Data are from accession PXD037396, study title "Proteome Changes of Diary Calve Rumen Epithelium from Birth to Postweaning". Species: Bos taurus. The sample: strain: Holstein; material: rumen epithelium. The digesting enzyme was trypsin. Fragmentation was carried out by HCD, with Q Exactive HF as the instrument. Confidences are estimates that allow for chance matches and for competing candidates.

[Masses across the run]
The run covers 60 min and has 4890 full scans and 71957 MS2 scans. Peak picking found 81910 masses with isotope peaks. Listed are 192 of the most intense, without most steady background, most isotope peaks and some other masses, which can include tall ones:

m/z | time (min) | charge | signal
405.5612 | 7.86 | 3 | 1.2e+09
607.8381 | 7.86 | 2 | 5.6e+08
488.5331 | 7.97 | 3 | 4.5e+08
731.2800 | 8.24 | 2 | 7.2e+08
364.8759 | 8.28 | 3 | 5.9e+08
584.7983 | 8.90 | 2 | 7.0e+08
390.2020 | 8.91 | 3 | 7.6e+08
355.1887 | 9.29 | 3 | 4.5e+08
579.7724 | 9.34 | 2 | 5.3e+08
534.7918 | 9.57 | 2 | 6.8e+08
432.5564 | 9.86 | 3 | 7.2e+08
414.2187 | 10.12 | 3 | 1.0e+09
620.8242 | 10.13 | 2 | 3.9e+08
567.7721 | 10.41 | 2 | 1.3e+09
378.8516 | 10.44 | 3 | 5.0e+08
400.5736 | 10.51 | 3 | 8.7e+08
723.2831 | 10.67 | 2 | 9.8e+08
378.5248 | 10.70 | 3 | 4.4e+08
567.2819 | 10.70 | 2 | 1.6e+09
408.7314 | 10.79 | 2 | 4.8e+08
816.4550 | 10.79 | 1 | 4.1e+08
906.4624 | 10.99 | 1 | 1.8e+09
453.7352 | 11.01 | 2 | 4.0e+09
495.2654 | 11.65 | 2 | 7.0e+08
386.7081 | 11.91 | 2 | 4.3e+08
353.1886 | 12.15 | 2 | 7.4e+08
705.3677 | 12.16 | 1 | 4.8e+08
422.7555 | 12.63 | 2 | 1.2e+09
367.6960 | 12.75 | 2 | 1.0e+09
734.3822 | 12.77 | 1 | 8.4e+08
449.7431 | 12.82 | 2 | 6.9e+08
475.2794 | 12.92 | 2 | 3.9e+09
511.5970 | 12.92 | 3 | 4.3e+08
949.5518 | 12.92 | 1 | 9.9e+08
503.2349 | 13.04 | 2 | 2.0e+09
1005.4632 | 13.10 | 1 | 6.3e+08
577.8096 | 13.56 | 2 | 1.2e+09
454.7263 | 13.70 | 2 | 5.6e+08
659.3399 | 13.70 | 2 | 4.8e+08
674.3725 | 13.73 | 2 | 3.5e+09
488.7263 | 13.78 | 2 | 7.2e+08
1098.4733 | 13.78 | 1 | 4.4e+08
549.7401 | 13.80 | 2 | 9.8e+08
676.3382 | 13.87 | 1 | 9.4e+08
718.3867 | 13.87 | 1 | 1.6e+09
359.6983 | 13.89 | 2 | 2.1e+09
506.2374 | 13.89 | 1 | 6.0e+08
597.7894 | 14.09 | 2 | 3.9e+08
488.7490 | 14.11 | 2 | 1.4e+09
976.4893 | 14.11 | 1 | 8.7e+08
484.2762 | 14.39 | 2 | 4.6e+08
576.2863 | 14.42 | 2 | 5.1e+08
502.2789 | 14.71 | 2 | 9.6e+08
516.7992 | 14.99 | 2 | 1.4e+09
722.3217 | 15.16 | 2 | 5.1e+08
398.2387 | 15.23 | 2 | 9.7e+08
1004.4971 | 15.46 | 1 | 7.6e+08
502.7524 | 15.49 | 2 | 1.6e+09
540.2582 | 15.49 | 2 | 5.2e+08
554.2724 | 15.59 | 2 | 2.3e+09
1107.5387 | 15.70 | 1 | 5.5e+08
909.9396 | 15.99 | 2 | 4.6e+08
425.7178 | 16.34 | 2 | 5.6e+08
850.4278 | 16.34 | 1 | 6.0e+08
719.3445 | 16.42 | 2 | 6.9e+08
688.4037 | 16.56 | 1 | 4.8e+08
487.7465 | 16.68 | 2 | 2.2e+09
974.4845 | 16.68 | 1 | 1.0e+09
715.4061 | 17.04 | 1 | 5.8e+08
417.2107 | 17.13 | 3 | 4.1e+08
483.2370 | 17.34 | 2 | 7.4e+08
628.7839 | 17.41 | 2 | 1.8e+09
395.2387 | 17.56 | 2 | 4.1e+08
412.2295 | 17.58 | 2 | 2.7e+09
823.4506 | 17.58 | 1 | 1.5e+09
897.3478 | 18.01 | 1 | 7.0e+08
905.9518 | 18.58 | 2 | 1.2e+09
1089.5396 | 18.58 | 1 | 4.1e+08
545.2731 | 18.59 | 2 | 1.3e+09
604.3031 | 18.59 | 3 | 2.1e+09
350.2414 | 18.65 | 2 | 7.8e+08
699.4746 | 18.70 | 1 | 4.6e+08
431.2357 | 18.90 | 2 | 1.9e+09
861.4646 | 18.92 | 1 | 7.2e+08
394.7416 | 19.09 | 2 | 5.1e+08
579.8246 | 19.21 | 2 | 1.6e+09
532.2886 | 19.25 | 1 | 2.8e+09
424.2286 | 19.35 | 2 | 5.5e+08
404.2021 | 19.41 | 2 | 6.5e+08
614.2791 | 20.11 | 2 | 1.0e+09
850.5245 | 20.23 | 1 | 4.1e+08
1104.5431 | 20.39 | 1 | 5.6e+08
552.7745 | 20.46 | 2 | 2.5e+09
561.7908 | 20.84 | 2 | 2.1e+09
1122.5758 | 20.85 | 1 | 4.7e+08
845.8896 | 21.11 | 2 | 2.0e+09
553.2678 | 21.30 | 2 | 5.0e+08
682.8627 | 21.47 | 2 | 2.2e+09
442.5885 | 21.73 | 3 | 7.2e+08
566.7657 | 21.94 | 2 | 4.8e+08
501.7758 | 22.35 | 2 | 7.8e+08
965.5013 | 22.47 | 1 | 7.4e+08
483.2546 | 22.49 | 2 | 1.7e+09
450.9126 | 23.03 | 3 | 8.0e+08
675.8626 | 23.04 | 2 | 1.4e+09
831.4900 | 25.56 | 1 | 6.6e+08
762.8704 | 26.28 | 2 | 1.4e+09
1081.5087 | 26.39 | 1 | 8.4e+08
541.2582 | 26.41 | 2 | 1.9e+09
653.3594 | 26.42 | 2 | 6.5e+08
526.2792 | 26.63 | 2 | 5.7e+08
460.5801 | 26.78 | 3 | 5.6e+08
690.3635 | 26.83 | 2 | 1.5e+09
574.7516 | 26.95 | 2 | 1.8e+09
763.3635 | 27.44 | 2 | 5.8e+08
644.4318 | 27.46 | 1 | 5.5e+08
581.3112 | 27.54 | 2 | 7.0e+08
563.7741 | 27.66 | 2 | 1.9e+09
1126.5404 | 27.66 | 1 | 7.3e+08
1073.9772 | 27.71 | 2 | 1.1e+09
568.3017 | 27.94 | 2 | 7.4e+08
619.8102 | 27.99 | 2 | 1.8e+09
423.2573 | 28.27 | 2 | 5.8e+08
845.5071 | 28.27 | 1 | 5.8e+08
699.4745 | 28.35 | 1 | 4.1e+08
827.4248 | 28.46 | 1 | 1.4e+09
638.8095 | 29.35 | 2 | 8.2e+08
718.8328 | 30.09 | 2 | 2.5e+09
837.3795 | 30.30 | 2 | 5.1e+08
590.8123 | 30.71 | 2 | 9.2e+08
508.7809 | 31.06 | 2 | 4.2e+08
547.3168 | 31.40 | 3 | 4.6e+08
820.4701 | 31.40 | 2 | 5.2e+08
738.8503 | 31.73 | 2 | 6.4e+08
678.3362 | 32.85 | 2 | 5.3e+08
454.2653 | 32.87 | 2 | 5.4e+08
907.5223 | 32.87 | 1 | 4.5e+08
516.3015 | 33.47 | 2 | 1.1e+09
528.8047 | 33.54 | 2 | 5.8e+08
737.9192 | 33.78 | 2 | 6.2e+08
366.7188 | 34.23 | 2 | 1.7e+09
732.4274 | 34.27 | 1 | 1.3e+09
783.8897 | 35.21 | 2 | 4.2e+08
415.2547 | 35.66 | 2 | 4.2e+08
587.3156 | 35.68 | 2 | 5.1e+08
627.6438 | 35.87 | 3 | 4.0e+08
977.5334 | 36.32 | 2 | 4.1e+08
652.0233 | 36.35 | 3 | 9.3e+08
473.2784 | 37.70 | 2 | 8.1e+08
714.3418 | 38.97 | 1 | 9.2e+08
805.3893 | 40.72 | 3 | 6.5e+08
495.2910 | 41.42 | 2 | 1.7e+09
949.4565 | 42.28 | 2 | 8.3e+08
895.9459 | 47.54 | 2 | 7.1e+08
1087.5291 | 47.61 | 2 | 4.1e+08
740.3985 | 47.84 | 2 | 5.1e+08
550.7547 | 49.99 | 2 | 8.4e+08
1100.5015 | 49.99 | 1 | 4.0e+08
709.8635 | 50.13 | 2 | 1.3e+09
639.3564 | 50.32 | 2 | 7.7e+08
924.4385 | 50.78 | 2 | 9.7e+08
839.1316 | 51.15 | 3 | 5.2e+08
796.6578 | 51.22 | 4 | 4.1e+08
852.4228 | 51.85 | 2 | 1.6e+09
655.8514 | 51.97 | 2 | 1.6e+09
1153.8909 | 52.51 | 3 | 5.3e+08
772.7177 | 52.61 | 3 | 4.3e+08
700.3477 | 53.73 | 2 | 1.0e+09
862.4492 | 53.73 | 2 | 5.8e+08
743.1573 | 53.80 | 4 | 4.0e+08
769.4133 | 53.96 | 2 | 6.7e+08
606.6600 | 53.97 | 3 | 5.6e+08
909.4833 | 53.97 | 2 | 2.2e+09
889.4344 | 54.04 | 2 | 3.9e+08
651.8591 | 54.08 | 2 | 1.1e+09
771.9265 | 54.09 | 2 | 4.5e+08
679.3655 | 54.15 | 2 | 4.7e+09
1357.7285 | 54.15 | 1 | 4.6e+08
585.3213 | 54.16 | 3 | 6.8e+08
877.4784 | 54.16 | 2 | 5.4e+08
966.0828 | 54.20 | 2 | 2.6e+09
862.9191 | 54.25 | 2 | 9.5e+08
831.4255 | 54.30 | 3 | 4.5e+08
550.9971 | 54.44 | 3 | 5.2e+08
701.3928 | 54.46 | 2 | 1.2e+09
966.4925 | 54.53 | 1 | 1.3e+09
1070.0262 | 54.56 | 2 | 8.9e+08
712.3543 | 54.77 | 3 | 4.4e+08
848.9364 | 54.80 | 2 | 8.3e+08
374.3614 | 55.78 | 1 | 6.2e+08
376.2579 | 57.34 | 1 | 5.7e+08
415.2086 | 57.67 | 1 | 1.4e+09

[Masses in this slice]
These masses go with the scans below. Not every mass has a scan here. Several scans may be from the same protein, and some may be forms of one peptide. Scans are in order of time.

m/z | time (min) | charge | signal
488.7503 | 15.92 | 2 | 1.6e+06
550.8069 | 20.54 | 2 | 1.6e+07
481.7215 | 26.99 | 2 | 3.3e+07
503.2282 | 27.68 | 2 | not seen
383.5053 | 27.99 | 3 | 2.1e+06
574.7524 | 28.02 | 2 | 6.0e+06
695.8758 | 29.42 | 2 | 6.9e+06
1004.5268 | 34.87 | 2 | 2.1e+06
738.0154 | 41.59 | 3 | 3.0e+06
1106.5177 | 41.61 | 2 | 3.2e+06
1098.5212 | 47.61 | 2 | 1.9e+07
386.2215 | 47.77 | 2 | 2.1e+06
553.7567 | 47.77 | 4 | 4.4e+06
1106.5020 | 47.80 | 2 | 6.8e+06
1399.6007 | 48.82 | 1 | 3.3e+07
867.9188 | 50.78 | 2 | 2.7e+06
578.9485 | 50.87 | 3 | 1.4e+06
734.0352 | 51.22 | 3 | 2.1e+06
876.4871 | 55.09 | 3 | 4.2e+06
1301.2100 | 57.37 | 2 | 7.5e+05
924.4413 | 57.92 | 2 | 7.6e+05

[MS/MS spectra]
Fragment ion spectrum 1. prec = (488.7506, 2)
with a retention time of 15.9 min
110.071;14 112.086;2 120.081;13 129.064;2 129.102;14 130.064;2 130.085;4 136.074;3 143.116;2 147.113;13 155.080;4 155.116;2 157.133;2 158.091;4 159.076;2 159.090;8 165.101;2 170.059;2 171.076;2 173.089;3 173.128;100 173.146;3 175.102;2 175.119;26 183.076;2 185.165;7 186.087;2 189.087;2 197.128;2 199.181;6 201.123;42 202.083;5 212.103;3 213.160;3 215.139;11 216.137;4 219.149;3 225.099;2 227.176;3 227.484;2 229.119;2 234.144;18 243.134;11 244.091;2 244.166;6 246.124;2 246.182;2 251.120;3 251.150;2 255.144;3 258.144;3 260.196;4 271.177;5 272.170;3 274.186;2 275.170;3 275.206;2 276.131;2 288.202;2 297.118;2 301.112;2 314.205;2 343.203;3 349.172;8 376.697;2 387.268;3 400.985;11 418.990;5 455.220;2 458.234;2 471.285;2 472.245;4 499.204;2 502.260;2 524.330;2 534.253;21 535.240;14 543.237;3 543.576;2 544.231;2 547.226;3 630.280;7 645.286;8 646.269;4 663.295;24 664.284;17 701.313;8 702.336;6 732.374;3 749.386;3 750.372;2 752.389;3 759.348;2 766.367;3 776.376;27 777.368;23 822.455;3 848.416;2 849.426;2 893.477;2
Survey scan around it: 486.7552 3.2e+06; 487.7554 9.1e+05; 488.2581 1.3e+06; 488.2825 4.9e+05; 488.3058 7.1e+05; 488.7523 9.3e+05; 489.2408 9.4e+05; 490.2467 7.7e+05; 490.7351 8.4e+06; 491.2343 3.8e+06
Annotated peaks: [(147.113, "y1 +K"), (234.144, "y2 +S"), (349.172, "y3 +D"), (534.253, "y5 +GQ"), (663.295, "y6 +E"), (776.376, "y7 +L"), (201.123, "b2 +SL"), (314.205, "b3 +L"), (129.102, "y1-H2O"), (130.085, "y1-NH3"), (216.137, "y2-H2O"), (645.286, "y6-H2O"), (646.269, "y6-NH3"), (759.348, "y7-NH3"), (173.128, "a2"), (158.091, "int GQ-CO"), (186.087, "int GQ"), (199.181, "int LL-CO"), (215.139, "int LE-CO"), (227.176, "int LL"), (243.134, "int LE"), (244.091, "int QD"), (301.112, "int GQD")]
Best candidate: SLLEGQDSK (confidence 99%)

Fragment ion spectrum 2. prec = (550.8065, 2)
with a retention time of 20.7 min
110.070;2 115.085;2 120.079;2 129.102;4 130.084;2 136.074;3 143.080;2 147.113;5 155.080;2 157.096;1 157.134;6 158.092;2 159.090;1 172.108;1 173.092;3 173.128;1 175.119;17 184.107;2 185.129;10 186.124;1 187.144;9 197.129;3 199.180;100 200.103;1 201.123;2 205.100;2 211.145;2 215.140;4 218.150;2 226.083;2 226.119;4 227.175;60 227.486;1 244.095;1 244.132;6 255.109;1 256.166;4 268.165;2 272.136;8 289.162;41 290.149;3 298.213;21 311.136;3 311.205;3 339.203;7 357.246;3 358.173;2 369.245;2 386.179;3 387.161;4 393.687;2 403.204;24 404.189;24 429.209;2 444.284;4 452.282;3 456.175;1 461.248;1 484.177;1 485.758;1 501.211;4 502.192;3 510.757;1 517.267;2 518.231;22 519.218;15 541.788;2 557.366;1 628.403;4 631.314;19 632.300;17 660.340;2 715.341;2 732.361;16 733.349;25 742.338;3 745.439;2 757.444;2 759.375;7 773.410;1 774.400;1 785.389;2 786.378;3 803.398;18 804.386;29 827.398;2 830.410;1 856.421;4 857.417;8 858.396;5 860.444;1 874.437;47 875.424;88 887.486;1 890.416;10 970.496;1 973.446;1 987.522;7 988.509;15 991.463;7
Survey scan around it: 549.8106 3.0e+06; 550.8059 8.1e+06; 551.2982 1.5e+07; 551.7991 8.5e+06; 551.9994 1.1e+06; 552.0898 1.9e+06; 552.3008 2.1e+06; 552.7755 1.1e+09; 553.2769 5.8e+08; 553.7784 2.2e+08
Annotated peaks: [(175.119, "y1 +R"), (289.162, "y2 +N"), (403.204, "y3 +N"), (518.231, "y4 +D"), (631.314, "y5 +I"), (732.361, "y6 +T"), (803.398, "y7 +A"), (874.437, "y8 +A"), (987.522, "y9 +L"), (227.175, "b2 +IL"), (298.213, "b3 +A"), (369.245, "b4 +A"), (158.092, "y1-NH3"), (272.136, "y2-NH3"), (386.179, "y3-NH3"), (715.341, "y6-NH3"), (358.173, "y6-NH3^2"), (785.389, "y7-H2O"), (786.378, "y7-NH3"), (393.687, "y7-NH3^2"), (856.421, "y8-H2O"), (857.417, "y8-NH3"), (429.209, "y8-NH3^2"), (970.496, "y9-NH3"), (452.282, "b5-H2O"), (199.180, "a2"), (115.085, "int AA-CO"), (143.080, "int AA"), (155.080, "int AT-H2O"), (157.134, "int LA-CO"), (173.092, "int AT"), (185.129, "int LA"), (187.144, "int TI-CO"), (197.129, "int TI-H2O"), (215.140, "int TI"), (256.166, "int LAA")]
Best candidate: ILAATIDNNR (confidence 99%)

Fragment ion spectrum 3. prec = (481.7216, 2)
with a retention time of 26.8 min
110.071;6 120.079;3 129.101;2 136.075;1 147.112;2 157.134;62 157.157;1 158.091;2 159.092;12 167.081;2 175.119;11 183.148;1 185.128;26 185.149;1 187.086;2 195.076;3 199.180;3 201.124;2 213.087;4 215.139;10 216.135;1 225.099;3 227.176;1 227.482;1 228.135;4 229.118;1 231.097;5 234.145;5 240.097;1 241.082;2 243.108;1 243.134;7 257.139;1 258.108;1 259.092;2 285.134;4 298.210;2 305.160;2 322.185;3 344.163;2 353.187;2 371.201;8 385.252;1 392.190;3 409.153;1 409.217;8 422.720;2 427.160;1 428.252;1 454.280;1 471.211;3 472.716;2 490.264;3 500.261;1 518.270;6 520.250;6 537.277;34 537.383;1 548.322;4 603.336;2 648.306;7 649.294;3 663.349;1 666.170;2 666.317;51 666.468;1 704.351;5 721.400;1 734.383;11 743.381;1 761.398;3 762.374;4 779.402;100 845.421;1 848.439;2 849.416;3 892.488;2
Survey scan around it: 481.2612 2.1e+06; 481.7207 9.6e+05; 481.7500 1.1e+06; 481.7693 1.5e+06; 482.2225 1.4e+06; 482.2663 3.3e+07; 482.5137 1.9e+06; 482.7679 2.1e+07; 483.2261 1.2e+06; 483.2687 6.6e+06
Annotated peaks: [(147.112, "y1 +K"), (234.145, "y2 +S"), (371.201, "y3 +H"), (518.270, "y4 +F"), (704.351, "y5 +W"), (259.092, "b2 +EE"), (129.101, "y1-H2O"), (216.135, "y2-H2O"), (353.187, "y3-H2O"), (500.261, "y4-H2O"), (344.163, "y5-NH3^2"), (241.082, "b2-H2O"), (427.160, "b3-H2O"), (231.097, "a2"), (472.716, "precursor-H2O^2"), (110.071, "H immonium"), (120.079, "F immonium"), (159.092, "W immonium")]
Best candidate: EEWFHSK (confidence 75%)

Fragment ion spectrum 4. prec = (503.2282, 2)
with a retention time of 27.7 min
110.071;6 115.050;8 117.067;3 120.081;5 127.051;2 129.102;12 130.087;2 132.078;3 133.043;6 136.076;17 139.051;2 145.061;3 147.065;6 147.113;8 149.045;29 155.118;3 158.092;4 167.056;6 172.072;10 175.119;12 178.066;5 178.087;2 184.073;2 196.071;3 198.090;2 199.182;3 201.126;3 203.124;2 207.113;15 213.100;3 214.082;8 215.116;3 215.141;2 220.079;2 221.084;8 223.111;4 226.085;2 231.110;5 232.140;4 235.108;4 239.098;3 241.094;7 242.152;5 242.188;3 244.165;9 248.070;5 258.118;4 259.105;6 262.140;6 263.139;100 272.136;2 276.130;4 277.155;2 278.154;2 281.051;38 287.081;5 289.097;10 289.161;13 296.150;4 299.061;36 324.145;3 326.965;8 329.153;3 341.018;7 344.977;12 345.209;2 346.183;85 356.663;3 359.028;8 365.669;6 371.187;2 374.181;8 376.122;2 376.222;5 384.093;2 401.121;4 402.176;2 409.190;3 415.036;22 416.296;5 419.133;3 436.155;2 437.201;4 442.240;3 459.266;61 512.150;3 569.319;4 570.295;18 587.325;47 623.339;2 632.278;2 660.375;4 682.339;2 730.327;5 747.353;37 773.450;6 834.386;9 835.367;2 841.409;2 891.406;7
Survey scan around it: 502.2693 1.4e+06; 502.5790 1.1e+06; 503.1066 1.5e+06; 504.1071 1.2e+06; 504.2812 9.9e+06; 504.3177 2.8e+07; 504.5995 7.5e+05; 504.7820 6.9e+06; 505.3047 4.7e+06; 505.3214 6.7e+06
Annotated peaks: [(175.119, "y1 +R"), (232.140, "y2 +G"), (289.161, "y3 +G"), (346.183, "y4 +G"), (459.266, "y5 +L"), (587.325, "y6 +Q"), (747.353, "y7 +C[+57.0215]"), (374.181, "y7^2"), (834.386, "y8 +S"), (891.406, "y9 +G"), (115.050, "b2 +GG"), (172.072, "b3 +G"), (259.105, "b4 +S"), (419.133, "b5 +C[+57.0215]"), (158.092, "y1-NH3"), (215.116, "y2-NH3"), (272.136, "y3-NH3"), (329.153, "y4-NH3"), (442.240, "y5-NH3"), (570.295, "y6-NH3"), (730.327, "y7-NH3"), (365.669, "y7-NH3^2"), (437.201, "y9-H2O^2"), (241.094, "b4-H2O"), (401.121, "b5-H2O"), (231.110, "a4"), (117.067, "int GS-CO"), (127.051, "int GS-H2O"), (145.061, "int GS"), (248.070, "int SC[+57.0215]"), (289.097, "int C[+57.0215]Q"), (133.043, "C(cam) immonium")]
Best candidate: GGGSC[+57.0215]QLGGGR (confidence 99%)

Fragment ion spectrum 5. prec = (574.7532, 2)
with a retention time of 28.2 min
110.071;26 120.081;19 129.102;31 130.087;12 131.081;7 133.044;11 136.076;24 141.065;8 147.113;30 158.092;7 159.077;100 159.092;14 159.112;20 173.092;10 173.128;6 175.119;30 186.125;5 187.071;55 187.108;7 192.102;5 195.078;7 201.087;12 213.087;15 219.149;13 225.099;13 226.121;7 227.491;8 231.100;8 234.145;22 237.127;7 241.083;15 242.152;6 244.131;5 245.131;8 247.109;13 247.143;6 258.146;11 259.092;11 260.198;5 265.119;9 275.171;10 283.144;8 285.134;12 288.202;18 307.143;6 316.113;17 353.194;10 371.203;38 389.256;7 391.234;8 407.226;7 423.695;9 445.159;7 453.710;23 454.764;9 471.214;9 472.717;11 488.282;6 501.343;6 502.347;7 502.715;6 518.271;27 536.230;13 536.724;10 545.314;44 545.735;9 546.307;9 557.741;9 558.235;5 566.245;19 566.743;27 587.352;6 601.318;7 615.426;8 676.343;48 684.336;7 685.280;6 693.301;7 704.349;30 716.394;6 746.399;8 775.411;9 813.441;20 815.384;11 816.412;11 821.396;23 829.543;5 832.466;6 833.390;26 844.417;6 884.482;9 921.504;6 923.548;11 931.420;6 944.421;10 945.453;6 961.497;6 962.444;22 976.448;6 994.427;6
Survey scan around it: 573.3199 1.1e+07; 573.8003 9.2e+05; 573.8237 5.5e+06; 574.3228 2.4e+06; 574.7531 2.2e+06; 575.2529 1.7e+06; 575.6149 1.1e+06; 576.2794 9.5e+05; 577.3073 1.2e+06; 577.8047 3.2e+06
Annotated peaks: [(147.113, "y1 +K"), (234.145, "y2 +S"), (371.203, "y3 +H"), (518.271, "y4 +F"), (704.349, "y5 +W"), (833.390, "y6 +E"), (962.444, "y7 +E"), (187.071, "b2 +DA"), (316.113, "b3 +E"), (445.159, "b4 +E"), (129.102, "y1-H2O"), (130.087, "y1-NH3"), (353.194, "y3-H2O"), (815.384, "y6-H2O"), (944.421, "y7-H2O"), (472.717, "y7-H2O^2"), (159.077, "a2"), (566.245, "precursor-NH3^2"), (471.214, "int WFH"), (110.071, "H immonium"), (120.081, "F immonium"), (159.092, "W immonium"), (566.743, "precursor-NH3^2 M+1")]
Best candidate: DAEEWFHSK (confidence 99%)

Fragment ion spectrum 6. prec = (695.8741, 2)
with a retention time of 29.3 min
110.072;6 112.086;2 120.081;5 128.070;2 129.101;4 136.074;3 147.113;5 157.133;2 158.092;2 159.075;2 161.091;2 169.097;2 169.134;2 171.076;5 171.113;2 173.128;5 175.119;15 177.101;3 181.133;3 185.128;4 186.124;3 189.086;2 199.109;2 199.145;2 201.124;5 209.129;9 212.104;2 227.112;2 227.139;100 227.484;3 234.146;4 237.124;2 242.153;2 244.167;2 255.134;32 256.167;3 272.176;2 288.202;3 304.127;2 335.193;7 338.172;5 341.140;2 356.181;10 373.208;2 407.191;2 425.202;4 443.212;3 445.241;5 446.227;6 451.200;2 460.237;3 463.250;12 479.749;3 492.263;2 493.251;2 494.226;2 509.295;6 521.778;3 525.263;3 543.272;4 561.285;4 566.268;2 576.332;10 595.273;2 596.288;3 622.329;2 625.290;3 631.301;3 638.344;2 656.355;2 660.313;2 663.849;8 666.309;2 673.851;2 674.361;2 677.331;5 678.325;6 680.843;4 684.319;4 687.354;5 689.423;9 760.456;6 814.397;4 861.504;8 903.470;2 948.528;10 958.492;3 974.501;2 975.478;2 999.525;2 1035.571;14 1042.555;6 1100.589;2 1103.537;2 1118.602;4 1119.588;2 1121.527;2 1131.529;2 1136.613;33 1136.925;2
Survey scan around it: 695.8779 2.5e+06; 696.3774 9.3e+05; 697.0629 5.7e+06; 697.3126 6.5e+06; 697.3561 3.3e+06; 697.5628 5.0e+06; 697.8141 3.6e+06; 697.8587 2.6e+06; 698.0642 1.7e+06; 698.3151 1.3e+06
Annotated peaks: [(147.113, "y1 +K"), (234.146, "y2 +S"), (335.193, "y3 +T"), (463.250, "y4 +Q"), (576.332, "y5 +I"), (689.423, "y6 +L"), (760.456, "y7 +A"), (861.504, "y8 +T"), (948.528, "y9 +S"), (1035.571, "y10 +S"), (1136.613, "y11 +T"), (255.134, "b2 +[+26.0157]-EV"), (356.181, "b3 +T"), (443.212, "b4 +S"), (631.301, "b6 +ST"), (129.101, "y1-H2O"), (445.241, "y4-H2O"), (446.227, "y4-NH3"), (1118.602, "y11-H2O"), (1119.588, "y11-NH3"), (237.124, "b2-H2O"), (338.172, "b3-H2O"), (425.202, "b4-H2O"), (684.319, "b7-H2O"), (128.070, "a1"), (227.139, "a2"), (687.354, "precursor-NH3^2"), (157.133, "int AL-CO"), (161.091, "int TS-CO"), (171.076, "int TS-H2O"), (173.128, "int VT-CO"), (185.128, "int AL"), (189.086, "int TS"), (201.124, "int VT"), (373.208, "int STAL")]
Best candidate: [+26.0157]-EVTSSTALIQTSK (confidence 80%)

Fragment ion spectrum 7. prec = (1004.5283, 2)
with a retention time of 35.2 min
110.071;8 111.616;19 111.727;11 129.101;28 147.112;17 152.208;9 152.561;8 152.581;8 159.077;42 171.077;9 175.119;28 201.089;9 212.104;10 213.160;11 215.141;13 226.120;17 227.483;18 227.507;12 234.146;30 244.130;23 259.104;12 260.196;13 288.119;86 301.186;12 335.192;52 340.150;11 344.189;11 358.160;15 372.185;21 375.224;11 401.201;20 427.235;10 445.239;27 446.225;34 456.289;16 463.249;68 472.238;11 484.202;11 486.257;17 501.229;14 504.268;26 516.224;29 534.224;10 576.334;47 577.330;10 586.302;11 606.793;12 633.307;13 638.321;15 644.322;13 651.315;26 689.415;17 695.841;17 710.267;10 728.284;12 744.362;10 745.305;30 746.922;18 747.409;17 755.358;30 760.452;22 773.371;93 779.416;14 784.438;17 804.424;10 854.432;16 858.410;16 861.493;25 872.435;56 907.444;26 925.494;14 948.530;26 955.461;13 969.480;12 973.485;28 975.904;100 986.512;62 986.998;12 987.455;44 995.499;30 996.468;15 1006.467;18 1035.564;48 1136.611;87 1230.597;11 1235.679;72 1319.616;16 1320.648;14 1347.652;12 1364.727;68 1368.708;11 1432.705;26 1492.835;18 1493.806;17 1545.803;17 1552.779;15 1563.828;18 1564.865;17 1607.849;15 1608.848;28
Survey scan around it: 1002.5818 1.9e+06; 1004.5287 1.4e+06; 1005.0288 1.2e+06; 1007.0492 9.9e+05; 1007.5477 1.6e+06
Annotated peaks: [(147.112, "y1 +K"), (234.146, "y2 +S"), (335.192, "y3 +T"), (463.249, "y4 +Q"), (576.334, "y5 +I"), (689.415, "y6 +L"), (760.452, "y7 +A"), (861.493, "y8 +T"), (948.530, "y9 +S"), (1035.564, "y10 +S"), (1136.611, "y11 +T"), (1235.679, "y12 +V"), (1364.727, "y13 +E"), (1492.835, "y14 +K"), (746.922, "y14^2"), (1607.849, "y15 +N[+0.9840]"), (804.424, "y15^2"), (925.494, "y17^2 +EL"), (159.077, "b2 +SA"), (288.119, "b3 +E"), (401.201, "b4 +L"), (516.224, "b5 +N[+0.9840]"), (644.322, "b6 +K"), (773.371, "b7 +E"), (872.435, "b8 +V"), (973.485, "b9 +T"), (1319.616, "b13"), (1432.705, "b14 +L"), (1545.803, "b15 +I"), (129.101, "y1-H2O"), (445.239, "y4-H2O"), (446.225, "y4-NH3"), (755.358, "b7-H2O"), (854.432, "b8-H2O"), (955.461, "b9-H2O"), (1230.597, "b12-H2O"), (651.315, "b13-H2O^2"), (244.130, "int N[+0.9840]K"), (340.150, "int ELN[+0.9840]-H2O"), (358.160, "int ELN[+0.9840]"), (472.238, "int N[+0.9840]KEV"), (486.257, "int ELN[+0.9840]K"), (1608.848, "y15 M+1")]
Best candidate: SAELN[+0.9840]KEVTSSTALIQTSK (confidence 99%)

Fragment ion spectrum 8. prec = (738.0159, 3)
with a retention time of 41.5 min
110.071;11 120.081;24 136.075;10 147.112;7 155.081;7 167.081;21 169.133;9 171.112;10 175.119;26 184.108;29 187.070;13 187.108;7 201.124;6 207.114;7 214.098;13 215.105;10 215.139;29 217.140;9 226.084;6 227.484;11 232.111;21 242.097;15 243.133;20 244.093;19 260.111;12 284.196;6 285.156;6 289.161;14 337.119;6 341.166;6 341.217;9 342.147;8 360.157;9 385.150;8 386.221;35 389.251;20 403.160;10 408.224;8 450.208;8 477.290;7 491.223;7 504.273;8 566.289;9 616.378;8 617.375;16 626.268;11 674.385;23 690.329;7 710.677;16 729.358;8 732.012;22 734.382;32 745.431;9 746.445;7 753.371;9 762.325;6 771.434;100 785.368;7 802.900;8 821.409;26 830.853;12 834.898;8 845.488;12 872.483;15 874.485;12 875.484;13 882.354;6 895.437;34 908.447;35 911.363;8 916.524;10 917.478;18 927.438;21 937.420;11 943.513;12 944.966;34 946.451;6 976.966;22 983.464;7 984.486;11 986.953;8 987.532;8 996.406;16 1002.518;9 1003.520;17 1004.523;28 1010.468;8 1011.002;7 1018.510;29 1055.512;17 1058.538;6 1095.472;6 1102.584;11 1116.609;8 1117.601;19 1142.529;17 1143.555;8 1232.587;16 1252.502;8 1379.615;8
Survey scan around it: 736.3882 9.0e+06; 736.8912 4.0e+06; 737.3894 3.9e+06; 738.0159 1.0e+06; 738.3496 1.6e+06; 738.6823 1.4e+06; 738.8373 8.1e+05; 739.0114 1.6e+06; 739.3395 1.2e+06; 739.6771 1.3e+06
Annotated peaks: [(175.119, "y1 +R"), (389.251, "y3 +LT"), (504.273, "y4 +D"), (674.385, "y6 +GI"), (771.434, "y7 +P"), (386.221, "y7^2"), (872.483, "y8 +T"), (943.513, "y9 +A"), (1058.538, "y10 +D"), (785.368, "y14^2"), (834.898, "y15^2 +V"), (927.438, "y17^2 +GQ"), (976.966, "y18^2 +V"), (260.111, "b2 +QM"), (802.900, "y15-CH4SO^2"), (895.437, "y17-CH4SO^2"), (944.966, "y18-CH4SO^2"), (242.097, "b2-H2O"), (341.166, "b3-H2O"), (342.147, "b3-NH3"), (1252.502, "b11-NH3"), (232.111, "a2"), (732.012, "precursor-H2O^3"), (285.156, "int VGQ")]
Best candidate: QMVGQVNVEM[+15.9949]DATPGIDLTR with a sodium ion in place of a proton (+21.982 Da) (unlocalised) (confidence 90%)

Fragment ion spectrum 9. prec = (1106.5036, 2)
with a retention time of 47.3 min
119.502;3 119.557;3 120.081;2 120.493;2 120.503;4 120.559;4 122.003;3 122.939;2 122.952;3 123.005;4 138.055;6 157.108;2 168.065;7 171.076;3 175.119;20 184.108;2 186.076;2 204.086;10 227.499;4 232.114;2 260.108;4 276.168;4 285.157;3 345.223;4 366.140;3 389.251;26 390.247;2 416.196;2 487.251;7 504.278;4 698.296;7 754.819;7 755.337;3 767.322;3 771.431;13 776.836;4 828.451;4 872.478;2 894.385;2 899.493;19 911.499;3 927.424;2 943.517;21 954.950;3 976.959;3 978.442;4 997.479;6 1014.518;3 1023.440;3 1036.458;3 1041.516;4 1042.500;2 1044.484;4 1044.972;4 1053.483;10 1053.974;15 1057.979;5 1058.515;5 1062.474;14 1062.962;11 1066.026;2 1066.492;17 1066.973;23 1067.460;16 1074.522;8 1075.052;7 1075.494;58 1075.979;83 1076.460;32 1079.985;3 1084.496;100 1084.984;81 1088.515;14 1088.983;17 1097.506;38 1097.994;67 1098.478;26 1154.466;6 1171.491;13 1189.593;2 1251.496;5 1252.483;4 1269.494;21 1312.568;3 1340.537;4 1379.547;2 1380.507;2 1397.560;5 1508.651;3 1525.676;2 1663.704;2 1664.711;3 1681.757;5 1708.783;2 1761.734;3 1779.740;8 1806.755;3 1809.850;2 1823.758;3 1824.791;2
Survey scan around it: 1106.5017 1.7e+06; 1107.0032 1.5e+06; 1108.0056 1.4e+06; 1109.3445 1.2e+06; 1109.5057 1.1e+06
The same neutral mass as scan 8, in a different charge state, but 6 min later. A modification may sit on another residue here, which would move the fragments between the two sites. Recurring here: scan 8's y1, y3, y4, y7, y8, y9, y17^2 and y18^2.
Annotated peaks: [(175.119, "y1 +R"), (276.168, "y2 +T"), (389.251, "y3 +L"), (504.278, "y4 +D"), (771.431, "y7 +PGI"), (872.478, "y8 +T"), (943.517, "y9 +A"), (1189.593, "y11 +MD"), (927.424, "y17^2"), (976.959, "y18^2 +V"), (260.108, "b2 +QM"), (416.196, "b4 +VG"), (1023.440, "b9"), (1154.466, "b10 +M"), (1269.494, "b11 +D"), (1340.537, "b12 +A"), (1823.758, "b17"), (157.108, "y1-H2O"), (487.251, "y4-NH3"), (1041.516, "y10-NH3"), (776.836, "y14-NH3^2"), (1251.496, "b11-H2O"), (1252.483, "b11-NH3"), (1806.755, "b17-NH3"), (232.114, "a2"), (1097.506, "precursor-H2O^2"), (1097.994, "precursor-NH3^2"), (285.157, "int VGQ")]
Best candidate: QMVGQVNVEMDATPGIDLTR with a calcium ion in place of two protons (+37.947 Da) (unlocalised) (confidence 90%)

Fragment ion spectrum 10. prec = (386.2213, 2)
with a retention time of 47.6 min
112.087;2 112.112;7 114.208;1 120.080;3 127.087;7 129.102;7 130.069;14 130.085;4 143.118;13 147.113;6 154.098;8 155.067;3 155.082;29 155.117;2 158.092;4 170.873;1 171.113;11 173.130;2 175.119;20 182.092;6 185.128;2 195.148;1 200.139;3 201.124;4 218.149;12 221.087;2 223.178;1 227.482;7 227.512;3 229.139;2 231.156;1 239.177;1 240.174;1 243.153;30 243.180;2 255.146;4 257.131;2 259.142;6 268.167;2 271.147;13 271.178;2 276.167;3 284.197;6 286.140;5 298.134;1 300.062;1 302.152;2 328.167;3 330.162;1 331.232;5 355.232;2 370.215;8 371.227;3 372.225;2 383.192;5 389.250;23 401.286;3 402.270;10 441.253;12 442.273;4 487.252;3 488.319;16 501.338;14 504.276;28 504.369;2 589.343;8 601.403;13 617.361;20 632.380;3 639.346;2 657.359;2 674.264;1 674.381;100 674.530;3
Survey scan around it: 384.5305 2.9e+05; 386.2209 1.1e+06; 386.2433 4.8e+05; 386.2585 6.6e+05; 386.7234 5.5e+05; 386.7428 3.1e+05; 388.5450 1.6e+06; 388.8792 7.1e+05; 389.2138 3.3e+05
Relative to scan 9, this peptide measures about 1440.56 Da lighter. Shared peaks include scan 9's y1, y2, y3 and y4. Moved by the same mass: that scan's b17 to 383.192 (b4 here).
Annotated peaks: [(175.119, "y1 +R"), (276.167, "y2 +T"), (389.250, "y3 +L"), (504.276, "y4 +D"), (617.361, "y5 +I"), (674.381, "y6 +G"), (155.082, "b2 +PG"), (268.167, "b3 +I"), (383.192, "b4 +D"), (158.092, "y1-NH3"), (259.142, "y2-NH3"), (372.225, "y3-NH3"), (487.252, "y4-NH3"), (657.359, "y6-NH3"), (127.087, "a2"), (240.174, "a3"), (143.118, "int GI-CO"), (171.113, "int GI"), (286.140, "int GID"), (112.087, "R-NH3 immonium")]
Best candidate: PGIDLTR (confidence 99%)

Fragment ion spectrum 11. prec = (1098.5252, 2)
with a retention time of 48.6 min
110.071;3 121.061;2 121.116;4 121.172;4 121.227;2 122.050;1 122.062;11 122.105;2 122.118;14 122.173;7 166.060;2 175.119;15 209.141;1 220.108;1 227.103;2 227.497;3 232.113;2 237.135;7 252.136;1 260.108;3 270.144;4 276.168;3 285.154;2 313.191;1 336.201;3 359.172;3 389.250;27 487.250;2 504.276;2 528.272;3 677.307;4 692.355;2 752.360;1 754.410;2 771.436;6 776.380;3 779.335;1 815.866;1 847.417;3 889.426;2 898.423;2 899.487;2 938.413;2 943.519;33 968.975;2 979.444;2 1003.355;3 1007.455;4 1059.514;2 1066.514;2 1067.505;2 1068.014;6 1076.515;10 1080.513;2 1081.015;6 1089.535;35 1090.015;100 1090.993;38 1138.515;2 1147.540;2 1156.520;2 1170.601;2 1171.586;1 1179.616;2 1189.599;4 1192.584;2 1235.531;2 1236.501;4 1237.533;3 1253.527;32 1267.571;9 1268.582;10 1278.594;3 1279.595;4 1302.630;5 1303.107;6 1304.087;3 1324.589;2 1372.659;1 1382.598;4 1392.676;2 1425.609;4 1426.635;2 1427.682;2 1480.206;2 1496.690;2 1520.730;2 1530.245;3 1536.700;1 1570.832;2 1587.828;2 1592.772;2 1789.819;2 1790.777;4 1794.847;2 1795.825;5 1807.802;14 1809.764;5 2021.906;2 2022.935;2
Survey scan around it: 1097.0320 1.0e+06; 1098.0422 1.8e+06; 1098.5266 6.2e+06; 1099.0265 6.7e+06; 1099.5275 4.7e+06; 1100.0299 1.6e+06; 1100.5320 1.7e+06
Compared with scan 8, this peptide measures about 15.99 Da lighter. Shared peaks include that scan's b2, y1, y3, y4, y7 and y9. Shifted by that mass, divided by the ion's charge: that scan's y18^2 to 968.975.
Annotated peaks: [(175.119, "y1 +R"), (276.168, "y2 +T"), (389.250, "y3 +L"), (504.276, "y4 +D"), (771.436, "y7 +PGI"), (943.519, "y9 +AT"), (1189.599, "y11 +MD"), (968.975, "y18^2"), (260.108, "b2 +QM"), (359.172, "b3 +V"), (1007.455, "b9"), (1138.515, "b10 +M"), (1253.527, "b11 +D"), (1324.589, "b12 +A"), (1425.609, "b13 +T"), (1807.802, "b17"), (2021.906, "b19 +LT"), (487.250, "y4-NH3"), (754.410, "y7-NH3"), (1171.586, "y11-H2O"), (1536.700, "y14-NH3"), (1235.531, "b11-H2O"), (1236.501, "b11-NH3"), (1789.819, "b17-H2O"), (1790.777, "b17-NH3"), (232.113, "a2"), (1089.535, "precursor-H2O^2"), (1090.015, "precursor-NH3^2"), (252.136, "int ATP-H2O"), (270.144, "int ATP"), (285.154, "int VGQ")]
Best candidate: QMVGQVNVEMDATPGIDLTR plus a sodium ion in place of a proton (+21.982 Da), site not determined (confidence 90%)

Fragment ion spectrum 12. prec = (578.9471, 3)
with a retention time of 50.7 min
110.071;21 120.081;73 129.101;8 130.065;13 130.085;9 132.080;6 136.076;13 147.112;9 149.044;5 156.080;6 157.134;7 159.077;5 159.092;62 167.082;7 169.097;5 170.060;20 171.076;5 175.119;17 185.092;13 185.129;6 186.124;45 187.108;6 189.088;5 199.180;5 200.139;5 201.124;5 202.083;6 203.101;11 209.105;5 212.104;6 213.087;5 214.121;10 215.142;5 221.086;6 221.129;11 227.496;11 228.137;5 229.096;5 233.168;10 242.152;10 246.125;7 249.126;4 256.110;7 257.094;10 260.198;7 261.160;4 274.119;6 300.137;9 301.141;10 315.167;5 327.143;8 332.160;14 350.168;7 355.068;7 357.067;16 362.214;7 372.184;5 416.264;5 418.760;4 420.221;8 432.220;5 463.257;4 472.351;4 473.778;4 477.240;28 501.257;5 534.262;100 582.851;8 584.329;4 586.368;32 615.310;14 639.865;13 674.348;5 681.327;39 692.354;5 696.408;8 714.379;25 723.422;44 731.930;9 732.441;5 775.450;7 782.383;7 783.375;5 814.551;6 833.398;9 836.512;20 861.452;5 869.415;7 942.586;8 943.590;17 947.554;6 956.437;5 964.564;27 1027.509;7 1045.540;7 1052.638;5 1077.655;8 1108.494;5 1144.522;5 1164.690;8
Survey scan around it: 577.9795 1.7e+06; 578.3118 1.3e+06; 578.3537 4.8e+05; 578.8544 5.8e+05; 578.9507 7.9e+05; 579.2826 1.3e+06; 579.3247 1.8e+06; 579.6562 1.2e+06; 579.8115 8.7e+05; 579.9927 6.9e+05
Annotated peaks: [(175.119, "y1 +R"), (420.221, "y4 +GST"), (477.240, "y5 +G"), (534.262, "y6 +G"), (681.327, "y7 +F"), (782.383, "y8 +T"), (869.415, "y9 +S"), (956.437, "y10 +S"), (1144.522, "y12 +TS"), (203.101, "b2 +TT"), (350.168, "b3 +F"), (463.257, "b4 +L"), (692.354, "b6 +QT"), (185.092, "b2-H2O"), (332.160, "b3-H2O"), (674.348, "b6-H2O"), (202.083, "int GGS"), (120.081, "F immonium")]
Best candidate: TTFLQTSSSTFGGGSTR (confidence 99%)

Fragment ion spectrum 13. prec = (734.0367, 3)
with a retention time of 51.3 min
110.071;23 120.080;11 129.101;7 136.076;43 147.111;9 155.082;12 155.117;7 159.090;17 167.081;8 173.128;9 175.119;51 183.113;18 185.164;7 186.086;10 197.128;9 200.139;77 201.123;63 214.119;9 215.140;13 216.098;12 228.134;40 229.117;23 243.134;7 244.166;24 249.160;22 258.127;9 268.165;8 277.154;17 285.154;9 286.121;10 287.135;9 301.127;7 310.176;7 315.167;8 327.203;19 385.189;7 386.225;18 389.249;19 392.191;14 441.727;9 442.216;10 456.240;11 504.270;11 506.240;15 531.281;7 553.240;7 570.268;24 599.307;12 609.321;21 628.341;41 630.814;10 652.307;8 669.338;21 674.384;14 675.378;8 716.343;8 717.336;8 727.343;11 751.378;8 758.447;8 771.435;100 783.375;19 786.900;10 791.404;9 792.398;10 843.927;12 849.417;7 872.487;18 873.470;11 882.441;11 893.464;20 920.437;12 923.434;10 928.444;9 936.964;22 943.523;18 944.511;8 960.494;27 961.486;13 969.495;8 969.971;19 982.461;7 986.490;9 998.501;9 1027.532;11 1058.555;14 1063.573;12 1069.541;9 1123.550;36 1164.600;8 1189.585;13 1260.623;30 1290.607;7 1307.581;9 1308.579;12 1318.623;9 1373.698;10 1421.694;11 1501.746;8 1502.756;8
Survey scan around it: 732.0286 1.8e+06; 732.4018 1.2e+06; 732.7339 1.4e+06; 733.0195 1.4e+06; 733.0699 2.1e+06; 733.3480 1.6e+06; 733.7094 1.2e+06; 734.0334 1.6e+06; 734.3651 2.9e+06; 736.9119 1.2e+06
Compared with scan 11, the neutral mass is about 4.05 Da heavier. The peaks in common include that scan's y1, y3, y4, y7, y9 and y11.
Annotated peaks: [(175.119, "y1 +R"), (389.249, "y3 +LT"), (504.270, "y4 +D"), (674.384, "y6 +GI"), (771.435, "y7 +P"), (386.225, "y7^2"), (872.487, "y8 +T"), (943.523, "y9 +A"), (1058.555, "y10 +D"), (1189.585, "y11 +M"), (1318.623, "y12 +E"), (155.082, "b1 +[+26.0157]-Q"), (286.121, "b2 +M"), (385.189, "b3 +V"), (442.216, "b4 +G"), (570.268, "b5 +Q"), (669.338, "b6 +V"), (783.375, "b7 +N"), (882.441, "b8 +V"), (553.240, "b5-NH3"), (652.307, "b6-NH3"), (258.127, "a2"), (268.165, "int PGI"), (285.154, "int VGQ")]
Best candidate: [+26.0157]-QMVGQVNVEMDATPGIDLTR (confidence 90%)

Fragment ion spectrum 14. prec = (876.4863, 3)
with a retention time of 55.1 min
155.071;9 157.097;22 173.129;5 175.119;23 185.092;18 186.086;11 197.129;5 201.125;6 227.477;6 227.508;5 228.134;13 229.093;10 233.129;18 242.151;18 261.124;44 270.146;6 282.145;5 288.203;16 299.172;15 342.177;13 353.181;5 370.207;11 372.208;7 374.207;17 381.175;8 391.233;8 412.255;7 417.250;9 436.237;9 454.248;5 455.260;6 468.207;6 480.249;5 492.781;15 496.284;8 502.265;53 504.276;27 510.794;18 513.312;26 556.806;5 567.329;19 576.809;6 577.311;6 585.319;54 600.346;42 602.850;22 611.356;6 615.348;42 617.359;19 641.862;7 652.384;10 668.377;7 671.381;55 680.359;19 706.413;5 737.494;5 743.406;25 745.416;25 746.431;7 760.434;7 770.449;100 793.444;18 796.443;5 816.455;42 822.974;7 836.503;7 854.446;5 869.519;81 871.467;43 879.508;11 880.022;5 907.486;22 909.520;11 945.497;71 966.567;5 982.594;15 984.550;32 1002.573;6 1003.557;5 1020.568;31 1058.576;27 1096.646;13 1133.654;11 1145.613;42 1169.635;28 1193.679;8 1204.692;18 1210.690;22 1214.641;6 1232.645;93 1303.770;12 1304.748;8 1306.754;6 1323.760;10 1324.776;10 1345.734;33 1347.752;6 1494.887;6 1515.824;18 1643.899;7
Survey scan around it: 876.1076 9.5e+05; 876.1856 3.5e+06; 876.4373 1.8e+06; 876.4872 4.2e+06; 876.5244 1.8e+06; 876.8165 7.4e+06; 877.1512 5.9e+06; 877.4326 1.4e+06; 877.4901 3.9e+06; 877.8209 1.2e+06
Annotated peaks: [(175.119, "y1 +R"), (288.203, "y2 +L"), (417.250, "y3 +E"), (504.276, "y4 +S"), (617.359, "y5 +L"), (745.416, "y6 +Q"), (816.455, "y7 +A"), (945.497, "y8 +E"), (1058.576, "y9 +I"), (1145.613, "y10 +S"), (1232.645, "y11 +S"), (1345.734, "y12 +I"), (1515.824, "y14 +GL"), (1643.899, "y15 +Q"), (261.124, "b2 +[+26.0157]-YA"), (374.207, "b3 +L"), (502.265, "b4 +Q"), (615.348, "b5 +L"), (743.406, "b6 +Q"), (871.467, "b7 +Q"), (984.550, "b8 +I"), (1169.635, "b10 +QG"), (1214.641, "y11-H2O"), (854.446, "b7-NH3"), (233.129, "a2"), (186.086, "int QG"), (242.151, "int LQ"), (299.172, "int IQG"), (370.207, "int QLQ"), (412.255, "int IQGL")]
Best candidate: [+26.0157]-YALQLQQIQGLISSIEAQLSELR (confidence 70%)

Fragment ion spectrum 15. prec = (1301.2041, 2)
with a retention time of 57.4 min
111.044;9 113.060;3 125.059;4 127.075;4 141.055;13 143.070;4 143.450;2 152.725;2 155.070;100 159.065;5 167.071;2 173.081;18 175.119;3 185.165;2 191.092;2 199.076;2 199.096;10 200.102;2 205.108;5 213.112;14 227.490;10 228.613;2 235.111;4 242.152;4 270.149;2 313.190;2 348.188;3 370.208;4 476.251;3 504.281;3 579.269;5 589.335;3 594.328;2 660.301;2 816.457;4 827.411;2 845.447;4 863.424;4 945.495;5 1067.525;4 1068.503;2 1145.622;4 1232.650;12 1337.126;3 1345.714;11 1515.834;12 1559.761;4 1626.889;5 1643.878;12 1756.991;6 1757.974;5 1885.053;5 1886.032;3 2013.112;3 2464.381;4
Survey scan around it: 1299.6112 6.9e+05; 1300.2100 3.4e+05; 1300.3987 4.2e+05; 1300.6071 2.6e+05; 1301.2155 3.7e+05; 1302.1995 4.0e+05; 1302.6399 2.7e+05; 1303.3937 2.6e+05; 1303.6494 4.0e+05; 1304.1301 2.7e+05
Annotated peaks: [(175.119, "y1 +R"), (504.281, "y4 +SEL"), (816.457, "y7 +AQL"), (945.495, "y8 +E"), (1145.622, "y10 +SI"), (1232.650, "y11 +S"), (1345.714, "y12 +I"), (1515.834, "y14 +GL"), (1643.878, "y15 +Q"), (1756.991, "y16 +I"), (1885.053, "y17 +Q"), (2013.112, "y18 +Q"), (235.111, "b2 +YA"), (348.188, "b3 +L"), (476.251, "b4 +Q"), (589.335, "b5 +L"), (845.447, "b7 +QQ"), (1626.889, "y15-NH3"), (313.190, "int ALQ"), (370.208, "int QLQ")]
Best candidate: YALQLQQIQGLISSIEAQLSELR (confidence 90%)

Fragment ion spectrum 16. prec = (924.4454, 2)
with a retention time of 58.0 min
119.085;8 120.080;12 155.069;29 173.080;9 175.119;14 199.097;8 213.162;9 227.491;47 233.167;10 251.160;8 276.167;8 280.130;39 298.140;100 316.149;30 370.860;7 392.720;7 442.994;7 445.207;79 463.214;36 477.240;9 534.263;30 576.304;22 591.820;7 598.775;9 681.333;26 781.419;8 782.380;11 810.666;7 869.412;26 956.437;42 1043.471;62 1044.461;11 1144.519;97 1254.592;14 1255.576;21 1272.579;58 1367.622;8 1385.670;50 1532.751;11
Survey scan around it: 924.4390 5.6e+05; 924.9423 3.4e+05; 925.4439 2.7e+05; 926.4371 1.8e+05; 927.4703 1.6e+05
Relative to scan 12, this peptide measures about 113.06 Da heavier. The peaks in common include scan 12's y1, y5, y6, y7, y8, y9, y10 and y12. Moved by the same mass: that scan's b2 to 316.149 (b3 here), b3 to 463.214 (b4 here), b4 to 576.304 (b5 here).
Annotated peaks: [(175.119, "y1 +R"), (276.167, "y2 +T"), (477.240, "y5 +GGS"), (534.263, "y6 +G"), (681.333, "y7 +F"), (782.380, "y8 +T"), (869.412, "y9 +S"), (956.437, "y10 +S"), (1043.471, "y11 +S"), (1144.519, "y12 +T"), (1272.579, "y13 +Q"), (1385.670, "y14 +L"), (1532.751, "y15 +F"), (316.149, "b3 +[+42.0106]-ATT"), (463.214, "b4 +F"), (576.304, "b5 +L"), (1254.592, "y13-H2O"), (1255.576, "y13-NH3"), (298.140, "b3-H2O"), (445.207, "b4-H2O"), (120.080, "F immonium")]
Best candidate: [+42.0106]-ATTFLQTSSSTFGGGSTR (confidence 99%)

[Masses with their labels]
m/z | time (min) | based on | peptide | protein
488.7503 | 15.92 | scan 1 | SLLEGQDSK | a variant or close relative of KRT15
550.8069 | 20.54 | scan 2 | ILAATIDNNR | a variant or close relative of KRT15
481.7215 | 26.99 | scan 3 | EEWFHSK (uncertain) | a variant or close relative of KRT15, if the peptide is right
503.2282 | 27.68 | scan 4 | GGGSC[+57.0215]QLGGGR | a variant or close relative of KRT15
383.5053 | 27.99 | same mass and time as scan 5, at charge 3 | DAEEWFHSK | a variant or close relative of KRT15
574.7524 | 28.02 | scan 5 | DAEEWFHSK | a variant or close relative of KRT15
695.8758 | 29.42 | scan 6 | [+26.0157]-EVTSSTALIQTSK (uncertain) | a variant or close relative of KRT15, if the peptide is right
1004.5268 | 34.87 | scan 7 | SAELN[+0.9840]KEVTSSTALIQTSK | a variant or close relative of KRT15
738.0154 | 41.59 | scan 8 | QMVGQVNVEM[+15.9949]DATPGIDLTR + a sodium ion in place of a proton (+21.982 Da) (site open) | a variant or close relative of KRT15
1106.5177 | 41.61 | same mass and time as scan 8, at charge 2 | QMVGQVNVEM[+15.9949]DATPGIDLTR with a sodium ion in place of a proton (+21.982 Da); the site is not settled | a variant or close relative of KRT15
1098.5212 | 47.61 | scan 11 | QMVGQVNVEMDATPGIDLTR with a sodium ion in place of a proton (+21.982 Da); the site is not settled | a variant or close relative of KRT15
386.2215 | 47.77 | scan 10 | PGIDLTR | a variant or close relative of KRT15
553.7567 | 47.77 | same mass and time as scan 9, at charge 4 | QMVGQVNVEMDATPGIDLTR, carrying a calcium ion in place of two protons (+37.947 Da) at an undetermined site | a variant or close relative of KRT15
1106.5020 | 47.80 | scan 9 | QMVGQVNVEMDATPGIDLTR + a calcium ion in place of two protons (+37.947 Da) (site open) | a variant or close relative of KRT15
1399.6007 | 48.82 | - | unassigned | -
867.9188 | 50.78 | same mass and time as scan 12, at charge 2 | TTFLQTSSSTFGGGSTR | KRT15
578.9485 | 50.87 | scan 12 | TTFLQTSSSTFGGGSTR | KRT15
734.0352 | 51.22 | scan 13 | [+26.0157]-QMVGQVNVEMDATPGIDLTR | a variant or close relative of KRT15
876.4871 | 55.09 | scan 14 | [+26.0157]-YALQLQQIQGLISSIEAQLSELR (uncertain) | a variant or close relative of KRT15, if the peptide is right
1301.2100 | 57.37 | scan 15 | YALQLQQIQGLISSIEAQLSELR | a variant or close relative of KRT15
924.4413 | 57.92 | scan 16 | [+42.0106]-ATTFLQTSSSTFGGGSTR | KRT15

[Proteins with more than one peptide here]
- Scans 1, 2, 4, 5, 7, 8, 9, 10, 11, 12, 13, 15 and 16: 10 peptides of KRT15 protein (KRT15, Q17QL7) or of its close relatives. Scans 3, 6 and 14 may belong here too.